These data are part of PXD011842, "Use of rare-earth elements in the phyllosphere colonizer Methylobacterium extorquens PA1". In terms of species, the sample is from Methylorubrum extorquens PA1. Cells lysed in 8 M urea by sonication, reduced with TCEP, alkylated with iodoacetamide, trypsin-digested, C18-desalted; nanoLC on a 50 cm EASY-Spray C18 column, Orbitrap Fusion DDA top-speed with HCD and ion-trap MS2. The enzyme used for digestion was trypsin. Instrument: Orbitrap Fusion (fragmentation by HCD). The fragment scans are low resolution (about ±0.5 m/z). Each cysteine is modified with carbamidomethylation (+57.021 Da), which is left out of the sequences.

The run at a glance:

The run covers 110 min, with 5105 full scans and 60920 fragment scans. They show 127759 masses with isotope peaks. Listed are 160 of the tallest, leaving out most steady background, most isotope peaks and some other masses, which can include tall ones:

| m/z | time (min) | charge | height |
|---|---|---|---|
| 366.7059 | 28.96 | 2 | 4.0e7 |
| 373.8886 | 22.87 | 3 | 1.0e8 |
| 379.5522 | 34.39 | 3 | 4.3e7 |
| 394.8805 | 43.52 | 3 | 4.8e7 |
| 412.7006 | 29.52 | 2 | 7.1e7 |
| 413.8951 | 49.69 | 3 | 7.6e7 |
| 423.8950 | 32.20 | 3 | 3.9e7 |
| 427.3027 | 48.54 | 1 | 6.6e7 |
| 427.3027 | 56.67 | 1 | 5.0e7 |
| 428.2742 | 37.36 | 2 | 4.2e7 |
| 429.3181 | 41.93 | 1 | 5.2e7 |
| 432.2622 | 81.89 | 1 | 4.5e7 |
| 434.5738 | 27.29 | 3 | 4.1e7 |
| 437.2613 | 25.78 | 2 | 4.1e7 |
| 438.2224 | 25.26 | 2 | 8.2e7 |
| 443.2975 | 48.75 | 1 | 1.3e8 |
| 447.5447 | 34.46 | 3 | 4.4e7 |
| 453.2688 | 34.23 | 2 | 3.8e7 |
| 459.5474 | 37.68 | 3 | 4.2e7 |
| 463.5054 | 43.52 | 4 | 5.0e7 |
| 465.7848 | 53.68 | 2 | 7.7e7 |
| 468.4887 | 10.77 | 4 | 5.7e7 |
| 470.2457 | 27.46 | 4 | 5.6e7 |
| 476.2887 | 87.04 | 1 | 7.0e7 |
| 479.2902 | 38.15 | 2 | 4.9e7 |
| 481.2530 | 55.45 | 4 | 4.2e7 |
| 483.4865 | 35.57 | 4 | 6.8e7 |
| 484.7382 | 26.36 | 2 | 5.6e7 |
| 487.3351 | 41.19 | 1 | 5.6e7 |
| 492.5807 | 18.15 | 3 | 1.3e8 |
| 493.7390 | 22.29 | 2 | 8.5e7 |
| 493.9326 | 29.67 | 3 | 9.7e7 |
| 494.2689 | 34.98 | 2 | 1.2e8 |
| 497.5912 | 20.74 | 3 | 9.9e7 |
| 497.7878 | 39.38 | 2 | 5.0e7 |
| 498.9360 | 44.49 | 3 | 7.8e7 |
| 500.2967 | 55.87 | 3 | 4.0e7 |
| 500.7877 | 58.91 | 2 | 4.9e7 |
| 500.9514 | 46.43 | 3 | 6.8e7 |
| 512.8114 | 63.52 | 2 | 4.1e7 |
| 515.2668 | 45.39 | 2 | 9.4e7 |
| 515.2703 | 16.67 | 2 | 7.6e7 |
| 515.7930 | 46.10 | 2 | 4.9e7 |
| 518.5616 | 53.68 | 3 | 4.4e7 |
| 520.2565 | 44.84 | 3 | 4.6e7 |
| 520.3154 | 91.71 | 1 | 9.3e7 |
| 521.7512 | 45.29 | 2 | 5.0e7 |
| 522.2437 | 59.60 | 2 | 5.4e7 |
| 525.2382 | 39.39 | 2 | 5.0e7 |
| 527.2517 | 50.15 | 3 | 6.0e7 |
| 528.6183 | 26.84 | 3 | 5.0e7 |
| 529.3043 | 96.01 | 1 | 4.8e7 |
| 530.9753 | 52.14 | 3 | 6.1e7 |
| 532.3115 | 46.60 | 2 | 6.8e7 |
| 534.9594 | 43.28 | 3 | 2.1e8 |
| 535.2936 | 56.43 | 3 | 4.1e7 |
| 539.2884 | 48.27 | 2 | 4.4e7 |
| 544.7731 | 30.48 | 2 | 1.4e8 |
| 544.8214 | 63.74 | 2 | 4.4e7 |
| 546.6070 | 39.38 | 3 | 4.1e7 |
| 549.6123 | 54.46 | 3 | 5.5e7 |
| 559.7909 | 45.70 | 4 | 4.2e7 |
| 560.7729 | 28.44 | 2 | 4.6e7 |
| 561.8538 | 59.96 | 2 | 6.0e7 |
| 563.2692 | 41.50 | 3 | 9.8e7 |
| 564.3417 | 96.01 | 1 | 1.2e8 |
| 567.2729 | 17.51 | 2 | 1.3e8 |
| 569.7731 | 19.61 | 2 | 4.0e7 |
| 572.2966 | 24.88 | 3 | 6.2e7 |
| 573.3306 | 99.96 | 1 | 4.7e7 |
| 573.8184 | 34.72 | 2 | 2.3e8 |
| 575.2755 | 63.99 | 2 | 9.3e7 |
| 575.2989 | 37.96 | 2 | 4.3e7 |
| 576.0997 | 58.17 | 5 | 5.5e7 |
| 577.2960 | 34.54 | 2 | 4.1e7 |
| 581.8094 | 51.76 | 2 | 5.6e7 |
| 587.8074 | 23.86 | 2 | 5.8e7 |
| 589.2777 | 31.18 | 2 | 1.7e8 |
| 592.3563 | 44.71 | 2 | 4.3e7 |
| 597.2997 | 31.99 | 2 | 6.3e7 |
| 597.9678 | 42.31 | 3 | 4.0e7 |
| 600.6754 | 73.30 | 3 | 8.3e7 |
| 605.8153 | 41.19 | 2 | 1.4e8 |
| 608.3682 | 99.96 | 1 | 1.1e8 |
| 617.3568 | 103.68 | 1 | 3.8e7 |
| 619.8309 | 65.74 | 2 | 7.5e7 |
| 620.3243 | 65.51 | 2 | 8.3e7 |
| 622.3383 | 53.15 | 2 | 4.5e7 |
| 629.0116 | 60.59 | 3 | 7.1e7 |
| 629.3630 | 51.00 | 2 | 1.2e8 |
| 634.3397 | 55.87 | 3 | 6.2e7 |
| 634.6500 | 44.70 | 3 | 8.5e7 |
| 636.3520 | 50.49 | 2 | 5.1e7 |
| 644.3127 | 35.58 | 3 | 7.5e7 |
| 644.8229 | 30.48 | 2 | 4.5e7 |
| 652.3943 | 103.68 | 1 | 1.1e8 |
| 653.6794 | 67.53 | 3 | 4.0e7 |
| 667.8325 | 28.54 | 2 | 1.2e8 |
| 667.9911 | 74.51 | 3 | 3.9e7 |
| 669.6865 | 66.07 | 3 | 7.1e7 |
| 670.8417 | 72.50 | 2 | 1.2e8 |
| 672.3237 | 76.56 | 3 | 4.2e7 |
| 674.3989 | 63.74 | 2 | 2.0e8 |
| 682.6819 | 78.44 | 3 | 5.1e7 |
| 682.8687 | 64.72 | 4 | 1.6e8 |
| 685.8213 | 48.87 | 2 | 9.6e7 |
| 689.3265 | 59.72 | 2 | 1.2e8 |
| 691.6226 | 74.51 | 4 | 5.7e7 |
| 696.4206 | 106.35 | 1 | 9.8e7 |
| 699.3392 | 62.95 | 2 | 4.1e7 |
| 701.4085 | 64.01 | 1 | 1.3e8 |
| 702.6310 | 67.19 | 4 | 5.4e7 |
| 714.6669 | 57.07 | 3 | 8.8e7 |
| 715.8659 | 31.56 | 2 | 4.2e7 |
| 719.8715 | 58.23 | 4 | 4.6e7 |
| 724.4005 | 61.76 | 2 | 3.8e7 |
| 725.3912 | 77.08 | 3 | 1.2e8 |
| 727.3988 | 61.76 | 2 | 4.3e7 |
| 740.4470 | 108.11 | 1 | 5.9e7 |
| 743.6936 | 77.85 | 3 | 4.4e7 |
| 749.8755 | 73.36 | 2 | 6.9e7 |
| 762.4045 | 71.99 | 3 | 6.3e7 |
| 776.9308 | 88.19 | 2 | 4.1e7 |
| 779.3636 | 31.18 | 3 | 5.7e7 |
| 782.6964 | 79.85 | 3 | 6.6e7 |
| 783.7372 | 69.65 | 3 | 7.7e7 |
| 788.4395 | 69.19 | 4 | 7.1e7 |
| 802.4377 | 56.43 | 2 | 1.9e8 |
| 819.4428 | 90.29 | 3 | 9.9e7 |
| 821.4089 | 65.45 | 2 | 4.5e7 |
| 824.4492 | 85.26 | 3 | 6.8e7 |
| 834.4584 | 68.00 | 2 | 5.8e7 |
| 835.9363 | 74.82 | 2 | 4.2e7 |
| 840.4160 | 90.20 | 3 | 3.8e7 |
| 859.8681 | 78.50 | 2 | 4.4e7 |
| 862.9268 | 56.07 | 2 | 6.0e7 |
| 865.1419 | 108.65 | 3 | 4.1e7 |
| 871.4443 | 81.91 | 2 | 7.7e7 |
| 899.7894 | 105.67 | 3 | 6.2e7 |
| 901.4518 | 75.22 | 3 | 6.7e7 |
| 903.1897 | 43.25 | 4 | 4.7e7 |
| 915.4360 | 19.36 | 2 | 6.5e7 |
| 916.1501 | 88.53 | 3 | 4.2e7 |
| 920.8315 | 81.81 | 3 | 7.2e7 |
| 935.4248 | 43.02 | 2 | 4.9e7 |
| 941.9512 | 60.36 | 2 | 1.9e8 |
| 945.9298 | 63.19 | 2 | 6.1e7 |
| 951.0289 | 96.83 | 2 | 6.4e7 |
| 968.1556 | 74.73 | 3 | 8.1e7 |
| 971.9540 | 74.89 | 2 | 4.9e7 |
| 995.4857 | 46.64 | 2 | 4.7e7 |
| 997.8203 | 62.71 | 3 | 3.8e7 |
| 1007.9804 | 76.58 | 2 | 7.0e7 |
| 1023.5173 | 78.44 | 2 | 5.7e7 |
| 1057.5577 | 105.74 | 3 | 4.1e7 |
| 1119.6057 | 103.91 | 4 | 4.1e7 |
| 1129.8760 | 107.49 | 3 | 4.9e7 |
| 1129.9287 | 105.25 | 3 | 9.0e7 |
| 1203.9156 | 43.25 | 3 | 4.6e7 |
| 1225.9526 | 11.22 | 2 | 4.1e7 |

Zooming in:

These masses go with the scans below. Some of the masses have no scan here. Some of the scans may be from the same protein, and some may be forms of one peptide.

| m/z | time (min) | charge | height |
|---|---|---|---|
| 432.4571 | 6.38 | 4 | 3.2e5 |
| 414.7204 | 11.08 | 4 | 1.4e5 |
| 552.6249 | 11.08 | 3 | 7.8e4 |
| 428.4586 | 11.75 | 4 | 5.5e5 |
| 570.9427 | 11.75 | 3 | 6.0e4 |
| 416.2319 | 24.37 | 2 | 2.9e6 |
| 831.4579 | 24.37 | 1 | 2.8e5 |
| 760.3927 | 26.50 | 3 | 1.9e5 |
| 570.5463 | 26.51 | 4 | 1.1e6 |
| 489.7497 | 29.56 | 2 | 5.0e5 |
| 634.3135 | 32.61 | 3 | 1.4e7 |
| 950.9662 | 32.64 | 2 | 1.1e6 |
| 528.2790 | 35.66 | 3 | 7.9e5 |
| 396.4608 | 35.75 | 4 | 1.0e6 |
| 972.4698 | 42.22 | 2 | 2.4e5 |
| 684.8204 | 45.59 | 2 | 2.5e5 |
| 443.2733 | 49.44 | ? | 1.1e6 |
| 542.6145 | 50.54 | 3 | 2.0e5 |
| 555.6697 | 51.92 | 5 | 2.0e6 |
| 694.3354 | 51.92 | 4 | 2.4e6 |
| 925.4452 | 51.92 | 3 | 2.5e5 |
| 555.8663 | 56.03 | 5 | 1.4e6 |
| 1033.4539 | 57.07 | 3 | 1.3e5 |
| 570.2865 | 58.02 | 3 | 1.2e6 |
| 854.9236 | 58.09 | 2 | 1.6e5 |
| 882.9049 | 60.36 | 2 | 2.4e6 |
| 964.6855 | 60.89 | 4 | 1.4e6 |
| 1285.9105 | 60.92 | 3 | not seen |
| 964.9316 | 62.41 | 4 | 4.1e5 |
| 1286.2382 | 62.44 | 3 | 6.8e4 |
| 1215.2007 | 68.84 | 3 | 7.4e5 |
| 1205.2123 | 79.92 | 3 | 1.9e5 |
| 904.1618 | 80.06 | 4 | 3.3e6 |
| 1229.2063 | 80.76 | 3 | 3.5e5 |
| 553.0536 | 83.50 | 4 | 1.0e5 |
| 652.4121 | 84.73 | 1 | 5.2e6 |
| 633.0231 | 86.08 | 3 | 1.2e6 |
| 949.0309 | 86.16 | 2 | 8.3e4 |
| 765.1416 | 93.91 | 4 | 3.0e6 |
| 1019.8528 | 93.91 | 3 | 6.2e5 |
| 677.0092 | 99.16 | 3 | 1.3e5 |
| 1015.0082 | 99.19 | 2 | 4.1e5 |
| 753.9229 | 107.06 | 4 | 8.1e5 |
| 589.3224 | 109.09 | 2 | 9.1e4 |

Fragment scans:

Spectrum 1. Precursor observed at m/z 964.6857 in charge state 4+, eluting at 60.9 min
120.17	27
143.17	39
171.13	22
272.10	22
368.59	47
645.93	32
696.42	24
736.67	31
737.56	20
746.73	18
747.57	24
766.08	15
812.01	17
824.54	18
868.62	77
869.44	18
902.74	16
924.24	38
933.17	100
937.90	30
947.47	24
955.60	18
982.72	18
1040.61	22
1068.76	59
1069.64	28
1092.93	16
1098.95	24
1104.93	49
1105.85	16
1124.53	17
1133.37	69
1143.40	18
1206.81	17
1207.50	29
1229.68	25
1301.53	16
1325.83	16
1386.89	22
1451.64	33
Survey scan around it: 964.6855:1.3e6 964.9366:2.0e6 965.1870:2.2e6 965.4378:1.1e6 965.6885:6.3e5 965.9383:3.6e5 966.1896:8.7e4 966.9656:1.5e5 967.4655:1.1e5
Peak identities: y6 736.67 | y6++ 368.59 | y12++ 645.93 | y13++ +T 696.42 | y14++ +T 746.73 | y16++ +NE 868.62 | y17++ +E 933.17 | y18++ +V 982.72 | y20++ +GD 1068.76 | y21++ +E 1133.37 | y22++ +F 1206.81 | y26++ 1386.89 | y31+++ 1104.93 | b2 +GL 171.13 | b3 +T 272.10 | b10 955.60 | b19-H2O++ 937.90 | a2 143.17 | imm. F 120.17
Assignment: GLTGTDPEAIEGDSTFEGDVENETTPEGGVDPNHRGR [90%]

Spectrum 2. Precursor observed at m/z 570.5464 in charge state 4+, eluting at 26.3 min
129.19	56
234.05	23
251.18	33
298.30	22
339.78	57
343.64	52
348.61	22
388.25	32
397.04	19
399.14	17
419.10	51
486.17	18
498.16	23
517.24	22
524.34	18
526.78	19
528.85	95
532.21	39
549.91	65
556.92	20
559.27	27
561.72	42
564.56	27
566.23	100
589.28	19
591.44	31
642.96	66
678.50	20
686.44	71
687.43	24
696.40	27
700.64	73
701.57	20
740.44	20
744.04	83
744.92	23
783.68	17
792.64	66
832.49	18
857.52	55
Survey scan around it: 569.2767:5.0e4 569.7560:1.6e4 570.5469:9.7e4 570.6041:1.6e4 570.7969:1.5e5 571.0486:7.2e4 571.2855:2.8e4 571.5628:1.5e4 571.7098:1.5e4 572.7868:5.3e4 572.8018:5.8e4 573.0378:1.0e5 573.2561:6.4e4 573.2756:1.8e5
Peak identities: y2 +SK 234.05 | y4 +GQ 419.10 | y6 +GI 589.28 | y7 +P 686.44 | y9 +GN 857.52 | y11++ +LK 549.91 | y13++ +AD 642.96 | y14++ +D 700.64 | y15++ +S 744.04 | y16++ +P 792.64 | y16+++ 528.85 | b2 +HL 251.18 | b5++ +KTD 298.30 | b6 +T 696.40 | b11++ 591.44 | b14++ +LKG 740.44 | b16+++ +NP 564.56 | y1-H2O 129.19 | y5 or b15+++ 532.21 | precursor-H2O++++ 566.23 | y7 isotope 687.43
Assignment: HLKTDTPSDADLKGNPGIGQSK [99%]

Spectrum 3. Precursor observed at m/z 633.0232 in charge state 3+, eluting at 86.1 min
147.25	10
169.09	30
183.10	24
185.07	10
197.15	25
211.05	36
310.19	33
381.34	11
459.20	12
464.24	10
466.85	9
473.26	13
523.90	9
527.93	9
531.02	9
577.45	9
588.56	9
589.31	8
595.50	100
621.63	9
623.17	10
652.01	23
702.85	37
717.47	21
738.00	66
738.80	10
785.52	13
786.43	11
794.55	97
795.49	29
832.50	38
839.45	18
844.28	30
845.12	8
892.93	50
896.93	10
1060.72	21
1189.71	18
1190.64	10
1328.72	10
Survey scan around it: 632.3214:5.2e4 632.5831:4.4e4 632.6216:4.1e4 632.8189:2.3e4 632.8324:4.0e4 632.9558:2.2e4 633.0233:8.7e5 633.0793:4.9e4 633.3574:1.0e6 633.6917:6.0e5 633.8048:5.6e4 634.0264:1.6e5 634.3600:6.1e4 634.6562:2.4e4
Peak identities: y1 +K 147.25 | y4 +ALK 459.20 | y5 +E 588.56 | y6 +E 717.47 | y7 +D 832.50 | y8++ +L 473.26 | y9 +D 1060.72 | y9++ 531.02 | y10 +E 1189.71 | y11++ +L 652.01 | y12++ +T 702.85 | y13++ +A 738.00 | y14++ +L 794.55 | y15++ +V 844.28 | y16++ +P 892.93 | b2 +LP 211.05 | b3 +V 310.19 | y14-H2O++ 785.52 | b6-H2O 577.45 | a2 183.10 | b6 or y10++ 595.50 | y10 isotope 1190.64
Assignment: LPVLATLEDLDEEALKK [99%]

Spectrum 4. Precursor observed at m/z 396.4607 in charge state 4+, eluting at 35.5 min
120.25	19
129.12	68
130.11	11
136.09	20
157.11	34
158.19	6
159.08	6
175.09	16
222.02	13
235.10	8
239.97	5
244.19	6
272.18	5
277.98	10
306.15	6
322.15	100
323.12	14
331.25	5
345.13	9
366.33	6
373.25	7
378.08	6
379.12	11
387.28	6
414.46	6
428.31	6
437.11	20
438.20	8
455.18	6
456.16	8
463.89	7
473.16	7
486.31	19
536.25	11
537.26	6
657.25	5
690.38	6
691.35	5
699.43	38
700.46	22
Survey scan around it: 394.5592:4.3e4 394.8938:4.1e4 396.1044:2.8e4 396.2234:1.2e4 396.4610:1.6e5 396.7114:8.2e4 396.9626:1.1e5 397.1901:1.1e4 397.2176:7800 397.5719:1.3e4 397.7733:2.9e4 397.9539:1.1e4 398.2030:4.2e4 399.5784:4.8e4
Peak identities: y1 +R 175.09 | y2 +F 322.15 | y3 +D 437.11 | y4 +V 536.25 | y5 +Y 699.43 | y7++ +VK 463.89 | b4 428.31 | b6 +ND 657.25 | b7++ +V 379.12 | imm. F 120.25 | imm. Y 136.09 | y3 isotope 438.20 | y5 isotope 700.46
Assignment: AIKDNDVKYVDFR [99%]

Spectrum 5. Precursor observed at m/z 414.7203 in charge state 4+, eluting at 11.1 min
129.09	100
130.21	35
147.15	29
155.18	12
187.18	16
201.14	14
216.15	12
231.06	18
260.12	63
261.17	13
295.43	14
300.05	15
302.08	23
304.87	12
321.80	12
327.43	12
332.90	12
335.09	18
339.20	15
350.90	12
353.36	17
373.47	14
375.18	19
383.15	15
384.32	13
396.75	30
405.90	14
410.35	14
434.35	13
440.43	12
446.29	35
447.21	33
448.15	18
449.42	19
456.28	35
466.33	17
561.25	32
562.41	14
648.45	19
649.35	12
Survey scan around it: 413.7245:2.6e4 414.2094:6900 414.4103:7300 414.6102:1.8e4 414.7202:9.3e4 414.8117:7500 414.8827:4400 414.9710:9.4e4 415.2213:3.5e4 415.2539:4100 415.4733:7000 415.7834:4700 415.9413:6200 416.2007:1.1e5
Peak identities: y1 +K 147.15 | y2 +L 260.12 | y3 +D 375.18 | y4 +A 446.29 | y5 +D 561.25 | y6 +S 648.45 | y7++ +P 373.47 | b2 +SK 216.15 | b3 +H 353.36 | b4 +L 466.33 | b7++ +KTD 405.90 | b8++ +T 456.28 | y1-H2O 129.09 | precursor-H2O++++ 410.35 | y5 isotope 562.41
Assignment: SKHLKTDTPSDADLK [99%]

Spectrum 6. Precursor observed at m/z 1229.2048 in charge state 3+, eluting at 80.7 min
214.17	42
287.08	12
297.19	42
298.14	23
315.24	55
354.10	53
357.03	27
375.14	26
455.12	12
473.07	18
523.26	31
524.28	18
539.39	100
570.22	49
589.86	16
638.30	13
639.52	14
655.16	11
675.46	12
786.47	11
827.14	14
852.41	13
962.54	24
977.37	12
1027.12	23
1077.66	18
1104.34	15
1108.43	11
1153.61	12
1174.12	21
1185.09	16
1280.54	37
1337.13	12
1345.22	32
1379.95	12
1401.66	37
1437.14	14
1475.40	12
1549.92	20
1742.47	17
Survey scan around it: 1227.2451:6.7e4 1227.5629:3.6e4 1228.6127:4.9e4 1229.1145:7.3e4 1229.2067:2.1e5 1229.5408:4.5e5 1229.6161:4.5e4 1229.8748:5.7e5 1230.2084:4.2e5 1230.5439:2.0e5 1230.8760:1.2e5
Peak identities: y4 523.26 | y5 +D 638.30 | y10 1077.66 | y10++ 539.39 | y11++ +T 589.86 | y24++ 1280.54 | y29++ 1549.92 | b2 +[+43.0058]-GL 214.17 | b3 +T 315.24 | b5 +GT 473.07 | b29++ 1475.40 | y22-H2O++ 1185.09 | b3-H2O 297.19 | b4-H2O 354.10 | b5-H2O 455.12 | b6-H2O 570.22 | a3 287.08 | a8 786.47
Assignment: [+43.0058]-GLTGTDPEAIEGDSTFEGDVENETTPEGGVDPNHR [40%]

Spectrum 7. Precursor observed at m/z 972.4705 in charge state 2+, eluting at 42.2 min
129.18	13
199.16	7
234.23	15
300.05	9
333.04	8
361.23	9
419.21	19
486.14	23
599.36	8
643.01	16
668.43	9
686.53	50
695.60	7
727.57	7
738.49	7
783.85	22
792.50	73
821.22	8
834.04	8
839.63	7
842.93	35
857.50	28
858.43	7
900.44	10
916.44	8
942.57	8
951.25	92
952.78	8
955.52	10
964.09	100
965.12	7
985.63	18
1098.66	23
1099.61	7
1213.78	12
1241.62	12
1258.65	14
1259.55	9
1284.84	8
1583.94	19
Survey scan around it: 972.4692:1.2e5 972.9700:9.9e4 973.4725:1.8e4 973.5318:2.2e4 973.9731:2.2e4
Relative to scan 2, the neutral mass is about 335.23 Da lighter. Shared peaks include scan 2's y2, y4, y7, y9, y13++ and y16++. Shifted by that mass: that scan's b6 to 361.23 (b3 here).
Peak identities: y2 +SK 234.23 | y4 +GQ 419.21 | y7 +PGI 686.53 | y9 +GN 857.50 | y10 +K 985.63 | y11 +L 1098.66 | y12 +D 1213.78 | y13 +A 1284.84 | y13++ 643.01 | y16 +PSD 1583.94 | y16++ 792.50 | y17++ +T 842.93 | y18++ +D 900.44 | b3 +[+43.0058]-TDT 361.23 | b12 1258.65 | y1-H2O 129.18 | y7-H2O 668.43 | y9-H2O 839.63 | y17-H2O++ 834.04 | b12-NH3 1241.62 | y9 isotope 858.43 | y11 isotope 1099.61 | b12 isotope 1259.55
Assignment: [+43.0058]-TDTPSDADLKGNPGIGQSK [75%]

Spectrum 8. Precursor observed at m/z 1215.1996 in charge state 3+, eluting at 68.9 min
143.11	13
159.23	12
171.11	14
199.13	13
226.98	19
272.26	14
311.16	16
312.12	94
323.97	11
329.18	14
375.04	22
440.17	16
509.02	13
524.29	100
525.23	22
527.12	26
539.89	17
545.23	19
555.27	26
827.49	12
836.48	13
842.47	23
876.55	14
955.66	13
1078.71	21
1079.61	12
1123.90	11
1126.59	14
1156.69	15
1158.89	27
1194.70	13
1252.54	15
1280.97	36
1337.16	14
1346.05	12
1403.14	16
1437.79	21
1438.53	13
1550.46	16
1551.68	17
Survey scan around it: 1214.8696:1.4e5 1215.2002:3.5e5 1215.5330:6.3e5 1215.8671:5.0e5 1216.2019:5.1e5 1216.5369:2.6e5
Compared with scan 1, this peptide measures about 212.14 Da lighter. The peaks in common include that scan's b2, b3 and b10. Shifted by that mass, divided by the ion's charge: that scan's y6 to 524.29 (y4 here), y12++ to 539.89 (y10++ here), y18++ to 876.55 (y16++ here), y26++ to 1280.97 (y24++ here).
Peak identities: y2 +HR 312.12 | y4 +PN[+0.9840] 524.29 | y10 1078.71 | y10++ 539.89 | y16++ 876.55 | y22++ 1194.70 | y24++ +GD 1280.97 | y29++ 1550.46 | y33+++ 1158.89 | b2 +GL 171.11 | b3 +T 272.26 | b4 +G 329.18 | b6 +TD 545.23 | b9 +PEA 842.47 | b10 +I 955.66 | b4-H2O 311.16 | b31-H2O++ 1551.68 | a2 143.11 | y4 isotope 525.23 | y10 isotope 1079.61
Assignment: GLTGTDPEAIEGDSTFEGDVENETTPEGGVDPN[+0.9840]HR [90%]

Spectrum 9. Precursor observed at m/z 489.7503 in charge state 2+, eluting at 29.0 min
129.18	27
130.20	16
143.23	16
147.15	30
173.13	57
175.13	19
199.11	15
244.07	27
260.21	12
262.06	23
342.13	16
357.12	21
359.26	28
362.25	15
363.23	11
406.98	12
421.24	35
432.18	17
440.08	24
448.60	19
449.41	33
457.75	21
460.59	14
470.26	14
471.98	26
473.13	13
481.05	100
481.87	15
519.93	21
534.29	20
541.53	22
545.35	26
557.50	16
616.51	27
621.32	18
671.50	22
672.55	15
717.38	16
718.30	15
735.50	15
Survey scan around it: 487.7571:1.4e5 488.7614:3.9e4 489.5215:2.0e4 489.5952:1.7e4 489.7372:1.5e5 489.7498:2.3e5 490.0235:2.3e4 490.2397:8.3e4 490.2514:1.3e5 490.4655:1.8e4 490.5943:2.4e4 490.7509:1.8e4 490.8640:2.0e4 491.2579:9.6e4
Peak identities: y1 +K 147.15 | y2 +L 260.21 | y3 +V 359.26 | y5 +AD 545.35 | y6 +A 616.51 | y7 +T 717.38 | b2 +M[+15.9949]N 262.06 | y1-H2O 129.18 | b2-H2O 244.07 | precursor-H2O++ 481.05
Assignment: M[+15.9949]NTAADVLK [99%]

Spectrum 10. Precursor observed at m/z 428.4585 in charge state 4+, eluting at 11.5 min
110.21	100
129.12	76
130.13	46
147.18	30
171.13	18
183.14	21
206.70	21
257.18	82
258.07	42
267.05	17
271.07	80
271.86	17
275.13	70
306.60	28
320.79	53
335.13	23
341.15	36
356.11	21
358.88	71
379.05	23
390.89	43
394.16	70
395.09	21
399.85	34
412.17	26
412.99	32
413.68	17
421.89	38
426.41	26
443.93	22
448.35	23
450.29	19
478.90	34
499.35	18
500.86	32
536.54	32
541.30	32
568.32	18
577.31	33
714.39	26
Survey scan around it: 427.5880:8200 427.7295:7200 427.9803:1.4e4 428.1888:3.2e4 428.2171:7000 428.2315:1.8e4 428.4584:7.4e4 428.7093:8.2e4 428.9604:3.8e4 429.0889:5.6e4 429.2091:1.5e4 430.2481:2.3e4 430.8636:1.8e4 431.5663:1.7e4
Peak identities: y1 +K 147.18 | y3 +GM 335.13 | y4 +L 448.35 | y5 +E 577.31 | y6 +H 714.39 | y7++ +Q 421.89 | y9++ +SA 500.86 | y10++ +A 536.54 | b2 +HH 275.13 | b3 +H 412.17 | b3++ 206.70 | b4 +E 541.30 | b4++ 271.07 | b5++ +V 320.79 | b6++ +A 356.11 | b7++ +S 399.85 | b7+++ 267.05 | b9++ +AQ 499.35 | b10+++ +H 379.05 | y1-H2O 129.12 | b3-H2O 394.16 | b8-H2O++ 426.41 | y11+++ or b7-H2O++ 390.89 | imm. H 110.21 | b3-H2O isotope 395.09
Assignment: HHHEVASAQHELGMK [99%]

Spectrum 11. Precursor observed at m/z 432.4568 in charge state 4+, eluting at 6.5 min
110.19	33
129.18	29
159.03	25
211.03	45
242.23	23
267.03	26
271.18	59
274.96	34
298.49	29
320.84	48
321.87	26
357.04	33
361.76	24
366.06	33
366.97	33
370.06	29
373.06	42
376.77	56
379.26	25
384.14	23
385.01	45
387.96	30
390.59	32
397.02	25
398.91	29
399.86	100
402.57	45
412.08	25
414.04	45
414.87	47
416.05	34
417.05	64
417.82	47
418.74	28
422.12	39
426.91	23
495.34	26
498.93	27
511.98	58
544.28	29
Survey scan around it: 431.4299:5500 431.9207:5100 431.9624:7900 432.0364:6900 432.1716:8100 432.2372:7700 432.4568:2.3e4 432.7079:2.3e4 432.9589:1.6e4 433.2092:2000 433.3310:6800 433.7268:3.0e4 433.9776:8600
Relative to scan 10, this peptide measures about 15.99 Da heavier. The peaks in common include that scan's b2, b3, b4++, b5++, b7++ and b7+++. Moved by the same mass, divided by the ion's charge: scan 10's y10++ to 544.28.
Peak identities: y10++ 544.28 | b2 +HH 274.96 | b3 +H 412.08 | b4++ +E 271.18 | b5++ +V 320.84 | b7++ +AS 399.86 | b7+++ 267.03 | b11+++ 422.12 | a3 384.14 | y1-H2O or b2-H2O++ 129.18 | imm. H 110.19
Assignment: HHHEVASAQHELGM[+15.9949]K [95%]

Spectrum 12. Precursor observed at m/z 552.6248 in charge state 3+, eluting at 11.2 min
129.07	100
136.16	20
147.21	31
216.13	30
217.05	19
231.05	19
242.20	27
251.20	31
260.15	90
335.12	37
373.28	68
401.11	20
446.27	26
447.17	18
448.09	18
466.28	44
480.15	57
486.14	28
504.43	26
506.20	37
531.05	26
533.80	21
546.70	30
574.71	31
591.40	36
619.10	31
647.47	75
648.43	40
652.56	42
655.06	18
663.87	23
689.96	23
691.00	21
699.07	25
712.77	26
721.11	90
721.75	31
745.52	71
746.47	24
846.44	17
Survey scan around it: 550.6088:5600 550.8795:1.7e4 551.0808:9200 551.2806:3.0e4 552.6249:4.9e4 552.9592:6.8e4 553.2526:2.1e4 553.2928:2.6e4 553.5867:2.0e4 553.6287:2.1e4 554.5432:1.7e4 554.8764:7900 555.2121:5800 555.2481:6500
Same neutral mass as scan 5, at another charge and at about the same time. The peaks in common include scan 5's b2, b4, y1, y2, y4 and y7++.
Peak identities: y1 +K 147.21 | y2 +L 260.15 | y4 +AD 446.27 | y7 +PSD 745.52 | y7++ 373.28 | y8 +T 846.44 | y12++ 652.56 | y13++ +H 721.11 | b2 +SK 216.13 | b4 +HL 466.28 | b13++ 699.07 | y1-H2O 129.07 | y2-H2O 242.20 | b13-H2O++ 689.96 | precursor-H2O+++ 546.70 | y7 isotope 746.47
Assignment: SKHLKTDTPSDADLK [99%]

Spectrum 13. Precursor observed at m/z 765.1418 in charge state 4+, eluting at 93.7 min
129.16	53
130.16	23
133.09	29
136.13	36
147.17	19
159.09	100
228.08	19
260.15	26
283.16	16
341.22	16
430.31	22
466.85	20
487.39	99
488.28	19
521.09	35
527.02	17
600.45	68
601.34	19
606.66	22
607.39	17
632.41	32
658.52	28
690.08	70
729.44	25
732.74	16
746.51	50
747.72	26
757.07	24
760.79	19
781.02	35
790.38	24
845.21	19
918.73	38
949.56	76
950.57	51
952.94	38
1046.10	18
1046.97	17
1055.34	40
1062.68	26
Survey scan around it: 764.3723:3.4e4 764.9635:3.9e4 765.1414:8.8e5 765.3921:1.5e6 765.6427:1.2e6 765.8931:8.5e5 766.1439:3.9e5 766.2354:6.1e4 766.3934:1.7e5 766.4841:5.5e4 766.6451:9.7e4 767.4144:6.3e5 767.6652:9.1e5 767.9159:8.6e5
Peak identities: y1 +K 147.17 | y2 +I 260.15 | y4 +GI 430.31 | y5 +G 487.39 | y6 +I 600.45 | y8 +WY 949.56 | y9 +L 1062.68 | b6 658.52 | b7 +A 729.44 | b12++ 632.41 | b13++ +D 690.08 | b14++ +L 746.51 | b15++ +S 790.38 | b15+++ 527.02 | b17++ +QE 918.73 | b19++ +CL 1055.34 | y1-H2O 129.16 | b3-H2O 283.16 | b15-H2O++ 781.02 | b19-H2O++ 1046.10 | precursor-H2O++++ 760.79 | imm. Y 136.13 | imm. W 159.09 | y5 isotope 488.28 | y6 isotope 601.34 | y8 isotope 950.57
Assignment: DGKPLFAGDKYADLSQECLWYIGGIIK [99%]

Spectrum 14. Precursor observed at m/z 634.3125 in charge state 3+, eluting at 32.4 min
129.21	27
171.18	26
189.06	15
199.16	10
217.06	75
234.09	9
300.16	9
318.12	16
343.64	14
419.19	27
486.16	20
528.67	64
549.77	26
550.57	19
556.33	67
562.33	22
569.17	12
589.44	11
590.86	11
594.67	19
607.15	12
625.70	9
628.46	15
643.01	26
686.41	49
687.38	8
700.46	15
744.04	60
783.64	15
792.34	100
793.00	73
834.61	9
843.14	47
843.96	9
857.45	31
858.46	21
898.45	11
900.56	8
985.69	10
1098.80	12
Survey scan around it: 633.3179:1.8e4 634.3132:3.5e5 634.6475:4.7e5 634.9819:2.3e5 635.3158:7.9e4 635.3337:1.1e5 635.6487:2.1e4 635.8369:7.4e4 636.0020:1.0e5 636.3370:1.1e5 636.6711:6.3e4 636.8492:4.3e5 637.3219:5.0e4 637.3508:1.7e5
Compared with scan 2, this peptide measures about 378.24 Da lighter. The peaks in common include that scan's y7, y9, y11++, y13++, y14++, y15++, y16++ and y16+++. Moved by the same mass: scan 2's b6 to 318.12 (b3 here).
Peak identities: y2 +SK 234.09 | y4 +GQ 419.19 | y6 +GI 589.44 | y7 +P 686.41 | y7++ 343.64 | y9 +GN 857.45 | y10 +K 985.69 | y11++ +L 549.77 | y12++ +D 607.15 | y13++ +A 643.01 | y14++ +D 700.46 | y15++ +S 744.04 | y16++ +P 792.34 | y16+++ 528.67 | y17++ +T 843.14 | y17+++ 562.33 | y18++ +D 900.56 | b2 +TD 217.06 | b3 +T 318.12 | b17++ 834.61 | b3-H2O 300.16 | a2 189.06 | precursor-H2O+++ 628.46 | y7 isotope 687.38 | y9 isotope 858.46
Assignment: TDTPSDADLKGNPGIGQSK [99%]

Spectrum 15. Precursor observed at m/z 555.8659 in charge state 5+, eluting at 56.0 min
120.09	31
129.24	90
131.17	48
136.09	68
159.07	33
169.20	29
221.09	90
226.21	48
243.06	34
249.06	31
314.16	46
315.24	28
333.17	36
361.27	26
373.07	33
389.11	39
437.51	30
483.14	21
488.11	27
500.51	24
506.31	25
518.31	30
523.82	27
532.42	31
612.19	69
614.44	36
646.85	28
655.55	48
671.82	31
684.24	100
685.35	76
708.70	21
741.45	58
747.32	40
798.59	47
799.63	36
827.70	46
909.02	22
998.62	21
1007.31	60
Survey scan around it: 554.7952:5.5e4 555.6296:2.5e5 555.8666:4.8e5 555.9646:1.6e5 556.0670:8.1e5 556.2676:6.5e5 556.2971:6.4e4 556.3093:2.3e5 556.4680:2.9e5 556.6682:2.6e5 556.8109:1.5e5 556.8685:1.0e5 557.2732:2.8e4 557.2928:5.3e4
Peak identities: y2 +WK 333.17 | y12++ 684.24 | y13++ +N 741.45 | y15++ +GD 827.70 | y16++ +Y 909.02 | y18++ +PV 1007.31 | y18+++ 671.82 | a2 131.17 | y19-H2O+++ or y19-NH3+++ 708.70 | imm. F 120.09 | imm. Y 136.09
Assignment: SATFMPKPVYGDNGSGMHVHQ[+0.9840]SIWK [35%]; alternatively SATFMPKPVYGDN[+0.9840]GSGMHVHQSIWK [15%]

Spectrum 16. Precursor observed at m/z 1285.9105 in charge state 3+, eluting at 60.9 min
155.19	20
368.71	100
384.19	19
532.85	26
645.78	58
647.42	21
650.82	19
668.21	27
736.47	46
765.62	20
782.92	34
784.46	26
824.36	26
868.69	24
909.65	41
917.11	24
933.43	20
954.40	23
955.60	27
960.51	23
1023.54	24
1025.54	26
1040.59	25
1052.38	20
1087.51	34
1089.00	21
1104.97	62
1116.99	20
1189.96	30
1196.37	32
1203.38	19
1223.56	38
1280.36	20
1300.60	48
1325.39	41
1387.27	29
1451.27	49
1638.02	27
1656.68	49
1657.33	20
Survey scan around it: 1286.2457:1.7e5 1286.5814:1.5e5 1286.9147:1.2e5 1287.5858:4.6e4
Same neutral mass as scan 1, in a different charge state and at about the same time. Recurring here: that scan's b10, y6, y6++, y12++, y16++ and y31+++.
Peak identities: y6 736.47 | y6++ 368.71 | y10++ 532.85 | y12++ +PE 645.78 | y16++ 868.69 | y24++ 1300.60 | y27++ +EGD 1451.27 | y31++ 1656.68 | y31+++ 1104.97 | b10 955.60 | b9-H2O 824.36 | b33-H2O++ 1657.33 | y8-NH3 or y17++ 933.43 | b21-H2O++ or b21-NH3++ 1052.38
Assignment: GLTGTDPEAIEGDSTFEGDVENETTPEGGVDPNHRGR [60%]

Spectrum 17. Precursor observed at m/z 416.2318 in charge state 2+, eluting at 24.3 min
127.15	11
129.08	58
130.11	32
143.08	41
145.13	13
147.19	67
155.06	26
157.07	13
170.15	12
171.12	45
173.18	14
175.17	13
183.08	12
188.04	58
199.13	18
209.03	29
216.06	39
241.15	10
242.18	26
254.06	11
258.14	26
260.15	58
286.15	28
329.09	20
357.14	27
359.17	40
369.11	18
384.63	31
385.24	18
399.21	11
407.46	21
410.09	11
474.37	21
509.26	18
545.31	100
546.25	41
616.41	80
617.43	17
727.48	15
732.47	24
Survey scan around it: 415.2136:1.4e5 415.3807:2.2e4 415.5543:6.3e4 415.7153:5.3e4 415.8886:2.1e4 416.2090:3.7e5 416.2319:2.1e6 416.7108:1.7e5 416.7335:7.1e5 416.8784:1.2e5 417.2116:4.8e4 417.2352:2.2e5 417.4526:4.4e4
Relative to scan 9, this peptide measures about 147.04 Da lighter. Recurring here: scan 9's y1, y2, y3, y5 and y6.
Peak identities: y1 +K 147.19 | y2 +L 260.15 | y3 +V 359.17 | y4 +D 474.37 | y5 +A 545.31 | y6 +A 616.41 | b2 +NT 216.06 | y1-H2O 129.08 | y2-H2O 242.18 | b2-NH3 199.13 | a2 188.04 | precursor-H2O++ 407.46 | y5 isotope 546.25 | y6 isotope 617.43
Assignment: NTAADVLK [99%]

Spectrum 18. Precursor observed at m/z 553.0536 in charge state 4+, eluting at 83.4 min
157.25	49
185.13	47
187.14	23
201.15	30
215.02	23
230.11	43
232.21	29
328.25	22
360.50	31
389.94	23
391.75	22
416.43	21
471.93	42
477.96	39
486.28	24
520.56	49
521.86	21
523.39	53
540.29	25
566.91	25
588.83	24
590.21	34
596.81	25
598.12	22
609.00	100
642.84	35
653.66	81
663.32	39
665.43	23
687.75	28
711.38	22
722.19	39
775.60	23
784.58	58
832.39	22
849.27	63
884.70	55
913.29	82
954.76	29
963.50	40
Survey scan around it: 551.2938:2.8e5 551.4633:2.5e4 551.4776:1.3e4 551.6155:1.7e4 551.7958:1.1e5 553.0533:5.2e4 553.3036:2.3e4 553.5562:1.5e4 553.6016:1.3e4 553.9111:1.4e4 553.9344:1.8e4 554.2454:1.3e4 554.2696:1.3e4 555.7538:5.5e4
Peak identities: y2 +GR 232.21 | y8++ 471.93 | y9++ +H 540.29 | y10++ +L 596.81 | y11++ +L 653.66 | y12++ +D 711.38 | y13++ +F 784.58 | y13+++ 523.39 | y14++ +E 849.27 | y15++ +A 884.70 | y15+++ 590.21 | y16++ +G 913.29 | y17++ +T 963.50 | y17+++ 642.84 | b2 +IA 185.13 | y13-H2O++ 775.60 | y17-H2O++ 954.76 | a2 or y1-H2O 157.25
Assignment: IAVTGAEFDLLHALCLRPGR [99%]

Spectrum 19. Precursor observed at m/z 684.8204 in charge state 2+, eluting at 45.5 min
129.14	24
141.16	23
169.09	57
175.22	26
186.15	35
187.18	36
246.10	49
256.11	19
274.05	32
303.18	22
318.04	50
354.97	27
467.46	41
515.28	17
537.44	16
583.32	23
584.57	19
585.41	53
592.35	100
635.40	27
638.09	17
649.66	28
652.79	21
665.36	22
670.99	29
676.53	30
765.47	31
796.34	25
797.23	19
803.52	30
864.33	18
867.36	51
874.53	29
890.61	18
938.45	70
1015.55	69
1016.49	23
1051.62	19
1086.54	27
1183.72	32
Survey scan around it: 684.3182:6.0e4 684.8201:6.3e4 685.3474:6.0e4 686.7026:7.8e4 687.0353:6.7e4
Peak identities: y2 +VK 246.10 | y3 +G 303.18 | y6 +QSM[+15.9949] 665.36 | y7 +M 796.34 | y8 +A 867.36 | y9 +A 938.45 | y10 +L 1051.62 | b2 +GE 187.18 | b3 +M 318.04 | y1-H2O 129.14 | b2-H2O 169.09
Assignment: GEMLAAMQSM[+15.9949]GVK [90%]; alternatively GEMLAAM[+15.9949]QSMGVK [10%]

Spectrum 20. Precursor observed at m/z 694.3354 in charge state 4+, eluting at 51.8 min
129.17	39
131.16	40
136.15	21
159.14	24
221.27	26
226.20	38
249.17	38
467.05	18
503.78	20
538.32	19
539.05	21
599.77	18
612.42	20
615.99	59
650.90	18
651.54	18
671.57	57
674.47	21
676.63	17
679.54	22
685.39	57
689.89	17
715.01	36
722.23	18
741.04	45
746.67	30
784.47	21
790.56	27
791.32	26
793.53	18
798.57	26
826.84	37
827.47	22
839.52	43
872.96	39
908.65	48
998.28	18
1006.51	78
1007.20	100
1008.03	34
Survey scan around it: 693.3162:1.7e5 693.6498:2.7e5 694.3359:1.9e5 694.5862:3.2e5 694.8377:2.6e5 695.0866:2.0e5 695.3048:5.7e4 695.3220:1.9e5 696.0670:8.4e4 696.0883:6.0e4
Peak identities: y13++ 741.04 | y15++ +GD 826.84 | y16++ +Y 908.65 | y18++ +PV 1006.51 | y18+++ 671.57 | y20+++ +PK 746.67 | y22+++ +FM 839.52 | y23+++ +T 872.96 | b5 538.32 | y1-H2O 129.17 | a2 131.16 | y6 or y14++ 798.57 | precursor-H2O++++ 689.89 | imm. Y 136.15
Assignment: SATFMPKPVYGDNGSGMHVHQSIWK [90%]

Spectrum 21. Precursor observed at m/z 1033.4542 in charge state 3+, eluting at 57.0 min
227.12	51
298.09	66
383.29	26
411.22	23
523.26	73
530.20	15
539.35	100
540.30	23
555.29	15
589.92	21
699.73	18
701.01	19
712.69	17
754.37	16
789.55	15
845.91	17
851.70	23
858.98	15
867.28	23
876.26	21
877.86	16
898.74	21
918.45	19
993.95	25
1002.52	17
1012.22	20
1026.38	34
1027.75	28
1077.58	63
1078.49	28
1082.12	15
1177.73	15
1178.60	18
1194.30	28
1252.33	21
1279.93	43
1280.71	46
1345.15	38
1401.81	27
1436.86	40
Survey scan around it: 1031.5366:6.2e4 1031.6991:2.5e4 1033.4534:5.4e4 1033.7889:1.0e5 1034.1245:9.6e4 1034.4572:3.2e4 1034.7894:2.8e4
Peak identities: y4 523.26 | y10 1077.58 | y10++ 539.35 | y11 +T 1178.60 | y11++ 589.92 | y16++ 876.26 | y19++ +EGD 1026.38 | y22++ +STF 1194.30 | y24++ +GD 1279.93 | y27++ +AIE 1436.86 | b2 +PE 227.12 | b3 +A 298.09 | b4 +I 411.22 | b16++ 845.91 | b19-H2O++ 1002.52 | a4 383.29 | precursor-H2O+++ 1027.75 | y10 isotope 1078.49
Assignment: PEAIEGDSTFEGDVENETTPEGGVDPNHR [90%]

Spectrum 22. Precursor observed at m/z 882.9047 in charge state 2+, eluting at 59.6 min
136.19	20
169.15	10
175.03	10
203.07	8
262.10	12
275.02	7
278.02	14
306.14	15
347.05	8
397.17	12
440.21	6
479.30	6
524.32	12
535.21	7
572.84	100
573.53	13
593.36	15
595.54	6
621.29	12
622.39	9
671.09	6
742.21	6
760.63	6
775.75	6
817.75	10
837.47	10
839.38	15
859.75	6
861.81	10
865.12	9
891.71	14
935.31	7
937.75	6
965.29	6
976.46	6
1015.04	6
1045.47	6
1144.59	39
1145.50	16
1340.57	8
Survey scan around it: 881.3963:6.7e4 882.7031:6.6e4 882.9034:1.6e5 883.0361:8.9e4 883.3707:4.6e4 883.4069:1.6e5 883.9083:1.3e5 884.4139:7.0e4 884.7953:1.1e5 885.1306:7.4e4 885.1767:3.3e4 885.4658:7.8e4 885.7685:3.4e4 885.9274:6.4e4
Peak identities: y1 +R 175.03 | y2 +M 306.14 | y9++ 524.32 | y10 +P 1144.59 | y10++ 572.84 | y12 +PV 1340.57 | y12++ 671.09 | b3 +GGY 278.02 | b6 +FPV 621.29 | a4 397.17 | a6 593.36 | imm. Y 136.19
Assignment: GGYFPVPPQDSAQDMR [99%]

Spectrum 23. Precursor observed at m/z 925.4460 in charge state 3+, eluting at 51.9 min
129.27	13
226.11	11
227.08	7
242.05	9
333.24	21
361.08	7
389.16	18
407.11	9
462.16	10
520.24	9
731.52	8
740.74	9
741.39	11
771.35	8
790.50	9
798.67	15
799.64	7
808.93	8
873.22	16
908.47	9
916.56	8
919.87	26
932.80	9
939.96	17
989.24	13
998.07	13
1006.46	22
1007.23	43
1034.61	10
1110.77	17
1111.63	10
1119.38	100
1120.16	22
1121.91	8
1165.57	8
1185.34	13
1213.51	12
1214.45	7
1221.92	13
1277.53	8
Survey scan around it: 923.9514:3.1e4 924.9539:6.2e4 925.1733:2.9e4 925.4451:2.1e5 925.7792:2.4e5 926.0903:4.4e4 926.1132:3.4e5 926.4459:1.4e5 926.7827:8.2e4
Peak identities: y2 +WK 333.24 | y8 1034.61 | y9 +M 1165.57 | y16++ 908.47 | y18++ +PV 1006.46 | y20++ +PK 1119.38 | b4 407.11 | b19++ 989.24 | b21++ +HQ 1121.91 | b23++ +SI 1221.92 | y1-H2O 129.27 | b3-H2O 242.05 | b4-H2O 389.16 | b5-H2O 520.24 | y13++ or y20-H2O+++ 740.74 | y14++ or y6 798.67 | precursor-H2O+++ 919.87
Assignment: SATFMPKPVYGDNGSGMHVHQSIWK [90%]

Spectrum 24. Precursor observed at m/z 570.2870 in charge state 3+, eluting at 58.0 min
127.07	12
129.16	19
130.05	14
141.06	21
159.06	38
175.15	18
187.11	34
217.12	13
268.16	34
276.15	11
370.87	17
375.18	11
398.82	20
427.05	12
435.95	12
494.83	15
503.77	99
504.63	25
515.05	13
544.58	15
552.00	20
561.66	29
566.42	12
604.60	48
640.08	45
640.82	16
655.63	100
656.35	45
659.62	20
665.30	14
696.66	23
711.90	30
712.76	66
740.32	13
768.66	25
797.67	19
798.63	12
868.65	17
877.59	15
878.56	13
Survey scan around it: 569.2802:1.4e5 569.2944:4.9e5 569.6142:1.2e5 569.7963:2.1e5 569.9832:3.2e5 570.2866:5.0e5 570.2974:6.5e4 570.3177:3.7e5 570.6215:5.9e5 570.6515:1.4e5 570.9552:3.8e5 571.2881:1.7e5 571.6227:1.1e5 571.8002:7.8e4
Peak identities: y2 +EK 276.15 | y3 +V 375.18 | y6 +GVK 659.62 | y8 +SM 877.59 | y9++ +Q 503.77 | y11++ +AM 604.60 | y12++ +A 640.08 | y13++ +L 696.66 | b2 +GE 187.11 | a2 159.06
Assignment: GEMLAAMQSMGVKVEK [99%]

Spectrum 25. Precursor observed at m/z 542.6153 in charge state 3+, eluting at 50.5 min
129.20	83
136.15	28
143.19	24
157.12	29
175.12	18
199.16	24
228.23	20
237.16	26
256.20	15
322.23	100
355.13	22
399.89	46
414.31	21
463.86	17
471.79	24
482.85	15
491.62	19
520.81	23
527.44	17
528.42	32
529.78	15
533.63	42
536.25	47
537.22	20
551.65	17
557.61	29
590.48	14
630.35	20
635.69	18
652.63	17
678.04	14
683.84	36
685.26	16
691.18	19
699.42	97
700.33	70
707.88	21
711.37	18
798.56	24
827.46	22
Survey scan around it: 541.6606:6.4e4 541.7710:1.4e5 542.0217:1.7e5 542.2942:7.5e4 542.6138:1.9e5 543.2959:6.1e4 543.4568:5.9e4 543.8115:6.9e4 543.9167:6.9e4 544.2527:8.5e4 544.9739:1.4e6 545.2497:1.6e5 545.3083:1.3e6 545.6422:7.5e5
Compared with scan 4, the neutral mass is about 43.01 Da heavier. Recurring here: that scan's y1, y2, y4, y5 and y7++.
Peak identities: y1 +R 175.12 | y2 +F 322.23 | y4 +VD 536.25 | y5 +Y 699.42 | y6 +K 827.46 | y6++ 414.31 | y7++ +V 463.86 | y10++ +DND 635.69 | b2 +[+43.0058]-AI 228.23 | y1-H2O 157.12 | imm. Y 136.15 | y4 isotope 537.22
Assignment: [+43.0058]-AIKDNDVKYVDFR [85%]

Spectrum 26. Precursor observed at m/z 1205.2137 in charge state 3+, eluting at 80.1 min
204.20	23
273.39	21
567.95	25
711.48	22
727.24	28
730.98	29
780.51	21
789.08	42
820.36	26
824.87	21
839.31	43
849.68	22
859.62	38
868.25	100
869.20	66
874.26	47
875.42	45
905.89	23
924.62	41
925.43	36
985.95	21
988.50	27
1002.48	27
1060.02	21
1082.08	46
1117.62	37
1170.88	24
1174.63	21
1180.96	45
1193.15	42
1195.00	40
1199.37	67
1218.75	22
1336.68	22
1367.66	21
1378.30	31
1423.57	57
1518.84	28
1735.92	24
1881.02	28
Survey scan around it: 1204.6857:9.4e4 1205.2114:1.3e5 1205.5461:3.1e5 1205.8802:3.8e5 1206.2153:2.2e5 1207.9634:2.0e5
Peak identities: y8 839.31 | y9 +Y 1002.48 | y10 +D 1117.62 | y11 +T 1218.75 | y16++ 868.25 | y17++ +L 924.62 | b14-H2O or y14-H2O 1518.84 | precursor-H2O+++ 1199.37
Assignment: FGADPYHTGFQLDSTELPTNGFTDYEGGNLGHR [90%]

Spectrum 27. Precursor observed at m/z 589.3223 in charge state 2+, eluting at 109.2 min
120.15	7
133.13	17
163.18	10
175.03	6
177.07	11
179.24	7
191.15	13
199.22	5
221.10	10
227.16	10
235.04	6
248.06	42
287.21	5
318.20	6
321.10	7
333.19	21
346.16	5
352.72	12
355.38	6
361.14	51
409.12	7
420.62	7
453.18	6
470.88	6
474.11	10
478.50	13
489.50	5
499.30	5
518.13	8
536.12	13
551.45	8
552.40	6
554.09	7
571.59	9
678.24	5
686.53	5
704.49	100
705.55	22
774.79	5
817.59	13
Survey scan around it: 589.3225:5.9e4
Peak identities: y1 +R 175.03 | y4 +FVG 478.50 | y6 +PE 704.49 | y6++ 352.72 | y7 +I 817.59 | b1 +[+43.0058]-F 191.15 | b2 +G 248.06 | b3 +L 361.14 | b4 +I 474.11 | b5 +P 571.59 | y6-H2O 686.53 | a1 163.18 | a3 333.19 | imm. F 120.15 | y6 isotope 705.55
Assignment: [+43.0058]-FGLIPEFVGR [90%]

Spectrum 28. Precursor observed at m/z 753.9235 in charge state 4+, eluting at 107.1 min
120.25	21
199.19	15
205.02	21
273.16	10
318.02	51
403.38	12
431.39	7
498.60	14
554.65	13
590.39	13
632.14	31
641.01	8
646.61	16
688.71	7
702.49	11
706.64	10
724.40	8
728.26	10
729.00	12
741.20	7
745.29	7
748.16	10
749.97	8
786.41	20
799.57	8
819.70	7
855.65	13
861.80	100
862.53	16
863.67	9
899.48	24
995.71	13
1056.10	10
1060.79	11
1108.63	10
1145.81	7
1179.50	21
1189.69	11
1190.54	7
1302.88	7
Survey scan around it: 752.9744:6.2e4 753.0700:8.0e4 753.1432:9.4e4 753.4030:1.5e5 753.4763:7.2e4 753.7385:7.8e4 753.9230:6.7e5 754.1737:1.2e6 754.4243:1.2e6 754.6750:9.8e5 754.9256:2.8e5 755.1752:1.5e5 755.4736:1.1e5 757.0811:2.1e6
Compared with scan 3, the neutral mass is about 1115.62 Da heavier. Shared peaks include scan 3's y9, y10 and y12++.
Peak identities: y9 1060.79 | y10 +E 1189.69 | y11 +L 1302.88 | y12++ +T 702.49 | y23+++ 861.80 | y24+++ +I 899.48 | b2 +FG 205.02 | b3 +L 318.02 | b4 +I 431.39 | y13-H2O++ 729.00 | b7-H2O or y21+++ 786.41 | y10 isotope 1190.54
Assignment: FGLIPEFVGRLPVLATLEDLDEEALKK [90%]

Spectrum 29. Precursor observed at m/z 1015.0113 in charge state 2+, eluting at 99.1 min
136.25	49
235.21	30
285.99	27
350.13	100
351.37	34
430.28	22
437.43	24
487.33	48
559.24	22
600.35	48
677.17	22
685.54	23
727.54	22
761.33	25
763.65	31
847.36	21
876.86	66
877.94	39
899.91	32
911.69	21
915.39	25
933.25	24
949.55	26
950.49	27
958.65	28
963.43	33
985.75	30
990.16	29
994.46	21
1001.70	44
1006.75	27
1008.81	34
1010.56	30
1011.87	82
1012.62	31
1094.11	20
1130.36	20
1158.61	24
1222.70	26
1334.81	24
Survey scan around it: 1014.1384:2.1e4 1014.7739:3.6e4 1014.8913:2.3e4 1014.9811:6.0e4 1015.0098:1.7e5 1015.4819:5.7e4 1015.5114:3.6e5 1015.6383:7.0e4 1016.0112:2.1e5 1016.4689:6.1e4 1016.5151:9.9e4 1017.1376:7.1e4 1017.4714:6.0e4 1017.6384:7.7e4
Compared with scan 13, this peptide measures about 1028.53 Da lighter. Recurring here: scan 13's y4, y5, y6 and y8.
Peak identities: y4 430.28 | y5 +G 487.33 | y6 +I 600.35 | y7 +Y 763.65 | y8 +W 949.55 | y10 +CL 1222.70 | b2 +YA 235.21 | b3 +D 350.13
Assignment: YADLSQECLWYIGGIIK [99%]

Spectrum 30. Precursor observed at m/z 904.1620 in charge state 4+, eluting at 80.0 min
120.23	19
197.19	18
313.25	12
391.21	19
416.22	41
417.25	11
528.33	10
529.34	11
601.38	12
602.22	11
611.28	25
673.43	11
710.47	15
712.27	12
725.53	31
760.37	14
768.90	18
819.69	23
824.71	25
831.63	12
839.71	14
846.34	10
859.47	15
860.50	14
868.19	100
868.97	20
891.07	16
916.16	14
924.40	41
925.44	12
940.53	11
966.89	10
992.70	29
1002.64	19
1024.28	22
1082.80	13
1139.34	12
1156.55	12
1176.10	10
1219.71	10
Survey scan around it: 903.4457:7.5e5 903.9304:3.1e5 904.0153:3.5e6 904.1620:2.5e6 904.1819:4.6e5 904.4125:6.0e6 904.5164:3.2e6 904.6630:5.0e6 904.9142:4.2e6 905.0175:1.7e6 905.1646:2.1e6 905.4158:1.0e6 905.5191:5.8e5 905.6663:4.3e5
The same neutral mass as scan 26, at another charge and at about the same time. The peaks in common include scan 26's y8, y9, y16++ and y17++.
Peak identities: y7 710.47 | y8 +E 839.71 | y9 +Y 1002.64 | y13++ 712.27 | y16++ +PTN 868.19 | y17++ +L 924.40 | y32+++ 1156.55 | b4 391.21 | b13++ 725.53 | b17++ 940.53 | b14++ or y14++ 768.90 | b15++ or y15++ 819.69 | imm. F 120.23
Assignment: FGADPYHTGFQLDSTELPTNGFTDYEGGNLGHR [90%]

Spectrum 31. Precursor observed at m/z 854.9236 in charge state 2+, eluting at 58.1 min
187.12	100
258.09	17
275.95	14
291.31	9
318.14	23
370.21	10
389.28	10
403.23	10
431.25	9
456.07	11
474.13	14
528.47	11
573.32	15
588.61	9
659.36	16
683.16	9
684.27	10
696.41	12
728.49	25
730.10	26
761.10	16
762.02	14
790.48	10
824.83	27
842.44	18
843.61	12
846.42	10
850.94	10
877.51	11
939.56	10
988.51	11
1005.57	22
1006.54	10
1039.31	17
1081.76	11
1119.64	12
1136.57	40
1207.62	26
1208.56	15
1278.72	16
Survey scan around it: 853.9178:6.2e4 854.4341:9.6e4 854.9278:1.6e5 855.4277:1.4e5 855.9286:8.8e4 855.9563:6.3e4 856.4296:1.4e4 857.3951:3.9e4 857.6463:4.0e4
Same neutral mass as scan 24, in a different charge state and at about the same time. The peaks in common include that scan's b2, y6, y8 and y13++.
Peak identities: y6 659.36 | y7 +M 790.48 | y8 +S 877.51 | y9 +Q 1005.57 | y10 +M 1136.57 | y11 +A 1207.62 | y12 +A 1278.72 | y13++ +L 696.41 | b2 +GE 187.12 | b3 +M 318.14 | b4 +L 431.25 | b6 +AA 573.32 | y2-H2O 258.09 | y9-NH3 988.51 | y10-NH3 1119.64 | a4 403.23 | y9 isotope 1006.54 | y11 isotope 1208.56
Assignment: GEMLAAMQSMGVKVEK [99%]

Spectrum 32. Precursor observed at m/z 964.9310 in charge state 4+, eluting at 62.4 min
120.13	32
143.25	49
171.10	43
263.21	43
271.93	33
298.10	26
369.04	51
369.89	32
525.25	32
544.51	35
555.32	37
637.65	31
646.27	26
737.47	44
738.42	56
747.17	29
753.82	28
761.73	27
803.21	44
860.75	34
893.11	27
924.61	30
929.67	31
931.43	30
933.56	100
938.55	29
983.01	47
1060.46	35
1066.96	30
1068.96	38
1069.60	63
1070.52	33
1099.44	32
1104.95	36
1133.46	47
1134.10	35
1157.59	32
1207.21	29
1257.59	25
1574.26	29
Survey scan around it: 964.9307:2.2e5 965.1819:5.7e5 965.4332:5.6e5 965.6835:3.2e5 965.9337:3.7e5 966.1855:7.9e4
Against scan 1, this peptide measures about 0.98 Da heavier. Recurring here: that scan's y12++, y14++, y17++, y18++, y20++, y21++, y22++ and y31+++.
Peak identities: y4 525.25 | y4++ 263.21 | y6 +PN[+0.9840] 737.47 | y12++ 646.27 | y14++ +TT 747.17 | y17++ +ENE 933.56 | y18++ +V 983.01 | y20++ +GD 1068.96 | y21++ +E 1133.46 | y22++ +F 1207.21 | y23++ +T 1257.59 | y31+++ 1104.95 | b2 +GL 171.10 | b3 +T 271.93 | a2 143.25 | y30-NH3+++ or y30-H2O+++ 1066.96 | imm. F 120.13
Assignment: GLTGTDPEAIEGDSTFEGDVENETTPEGGVDPN[+0.9840]HRGR [85%]

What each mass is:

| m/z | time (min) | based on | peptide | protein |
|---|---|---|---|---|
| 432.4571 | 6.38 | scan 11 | HHHEVASAQHELGM[+15.9949]K | glnA |
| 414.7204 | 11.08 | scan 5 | SKHLKTDTPSDADLK | Uncharacterized protein (A0A1S1PAE2) |
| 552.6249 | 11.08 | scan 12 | SKHLKTDTPSDADLK | Uncharacterized protein (A0A1S1PAE2) |
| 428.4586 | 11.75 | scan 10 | HHHEVASAQHELGMK | glnA |
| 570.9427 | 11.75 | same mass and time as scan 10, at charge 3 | HHHEVASAQHELGMK | glnA |
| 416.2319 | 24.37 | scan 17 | NTAADVLK | glnA |
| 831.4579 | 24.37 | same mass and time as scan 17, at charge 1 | NTAADVLK | glnA |
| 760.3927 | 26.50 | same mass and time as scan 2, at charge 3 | HLKTDTPSDADLKGNPGIGQSK | Uncharacterized protein (A0A1S1PAE2) |
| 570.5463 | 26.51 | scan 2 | HLKTDTPSDADLKGNPGIGQSK | Uncharacterized protein (A0A1S1PAE2) |
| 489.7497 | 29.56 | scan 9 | M[+15.9949]NTAADVLK | glnA |
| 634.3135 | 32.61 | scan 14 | TDTPSDADLKGNPGIGQSK | Uncharacterized protein (A0A1S1PAE2) |
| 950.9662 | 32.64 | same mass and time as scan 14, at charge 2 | TDTPSDADLKGNPGIGQSK | Uncharacterized protein (A0A1S1PAE2) |
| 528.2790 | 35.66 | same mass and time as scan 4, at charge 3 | AIKDNDVKYVDFR | glnA |
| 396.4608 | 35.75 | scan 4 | AIKDNDVKYVDFR | glnA |
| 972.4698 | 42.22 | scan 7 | [+43.0058]-TDTPSDADLKGNPGIGQSK (uncertain) | Uncharacterized protein (A0A1S1PAE2), if the peptide is right |
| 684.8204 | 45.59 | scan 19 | GEMLAAMQSM[+15.9949]GVK (site uncertain) | glnA |
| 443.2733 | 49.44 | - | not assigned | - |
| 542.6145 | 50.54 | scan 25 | [+43.0058]-AIKDNDVKYVDFR | glnA |
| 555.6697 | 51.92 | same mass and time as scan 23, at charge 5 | SATFMPKPVYGDNGSGMHVHQSIWK | glnA |
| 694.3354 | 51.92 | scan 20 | SATFMPKPVYGDNGSGMHVHQSIWK | glnA |
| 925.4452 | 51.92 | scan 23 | SATFMPKPVYGDNGSGMHVHQSIWK | glnA |
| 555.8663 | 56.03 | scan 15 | SATFMPKPVYGDNGSGMHVHQ[+0.9840]SIWK (only a guess) | glnA, if the peptide is right |
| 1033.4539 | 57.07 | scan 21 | PEAIEGDSTFEGDVENETTPEGGVDPNHR | Uncharacterized protein (A0A1S1PAE2) |
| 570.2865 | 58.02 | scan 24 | GEMLAAMQSMGVKVEK | glnA |
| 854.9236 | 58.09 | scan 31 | GEMLAAMQSMGVKVEK | glnA |
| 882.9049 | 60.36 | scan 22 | GGYFPVPPQDSAQDMR | glnA |
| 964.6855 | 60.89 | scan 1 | GLTGTDPEAIEGDSTFEGDVENETTPEGGVDPNHRGR | Uncharacterized protein (A0A1S1PAE2) |
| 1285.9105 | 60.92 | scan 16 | GLTGTDPEAIEGDSTFEGDVENETTPEGGVDPNHRGR (uncertain) | Uncharacterized protein (A0A1S1PAE2), if the peptide is right |
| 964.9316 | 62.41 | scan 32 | GLTGTDPEAIEGDSTFEGDVENETTPEGGVDPN[+0.9840]HRGR | Uncharacterized protein (A0A1S1PAE2) |
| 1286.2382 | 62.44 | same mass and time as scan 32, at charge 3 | GLTGTDPEAIEGDSTFEGDVENETTPEGGVDPN[+0.9840]HRGR | Uncharacterized protein (A0A1S1PAE2) |
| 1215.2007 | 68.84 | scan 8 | GLTGTDPEAIEGDSTFEGDVENETTPEGGVDPN[+0.9840]HR | Uncharacterized protein (A0A1S1PAE2) |
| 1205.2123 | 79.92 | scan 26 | FGADPYHTGFQLDSTELPTNGFTDYEGGNLGHR | glnA |
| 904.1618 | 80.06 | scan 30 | FGADPYHTGFQLDSTELPTNGFTDYEGGNLGHR | glnA |
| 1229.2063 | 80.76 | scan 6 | [+43.0058]-GLTGTDPEAIEGDSTFEGDVENETTPEGGVDPNHR (only a guess) | Uncharacterized protein (A0A1S1PAE2), if the peptide is right |
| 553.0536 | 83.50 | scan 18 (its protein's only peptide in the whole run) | IAVTGAEFDLLHALCLRPGR | Regulatory protein VirG (B7KZT5) (rests on one peptide) |
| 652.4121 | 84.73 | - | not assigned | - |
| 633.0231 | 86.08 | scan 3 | LPVLATLEDLDEEALKK | clpX |
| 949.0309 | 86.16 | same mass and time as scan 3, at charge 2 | LPVLATLEDLDEEALKK | clpX |
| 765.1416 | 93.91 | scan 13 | DGKPLFAGDKYADLSQECLWYIGGIIK | glnA |
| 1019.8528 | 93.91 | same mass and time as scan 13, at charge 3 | DGKPLFAGDKYADLSQECLWYIGGIIK | glnA |
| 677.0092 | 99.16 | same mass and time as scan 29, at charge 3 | YADLSQECLWYIGGIIK | glnA |
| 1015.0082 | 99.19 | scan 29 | YADLSQECLWYIGGIIK | glnA |
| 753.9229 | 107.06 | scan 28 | FGLIPEFVGRLPVLATLEDLDEEALKK | clpX |
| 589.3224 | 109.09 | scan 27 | [+43.0058]-FGLIPEFVGR | clpX |

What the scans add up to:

- Scans 1, 2, 5, 8, 12, 14, 21 and 32: 6 peptides of Uncharacterized protein (BK022_08945, A0A1S1PAE2, Methylorubrum extorquens). These scans cover residues 2-62 of its 65 residues. Scans 6, 7 and 16 may belong here too.
- Scans 3, 27 and 28: 3 peptides of ATP-dependent Clp protease ATP-binding subunit ClpX (clpX, A9W5F6, Methylorubrum extorquens). These scans cover residues 295-321 of its 423 residues.
- Scans 4, 9, 10, 11, 13, 17, 19, 20, 22, 23, 24, 25, 26, 29, 30 and 31: 11 peptides of Glutamine synthetase (glnA, A0A1S1P5A7, Methylorubrum extorquens). These scans cover residues 1-22, 142-174, 179-225 and 253-304 of its 469 residues. Scan 15 may belong here too.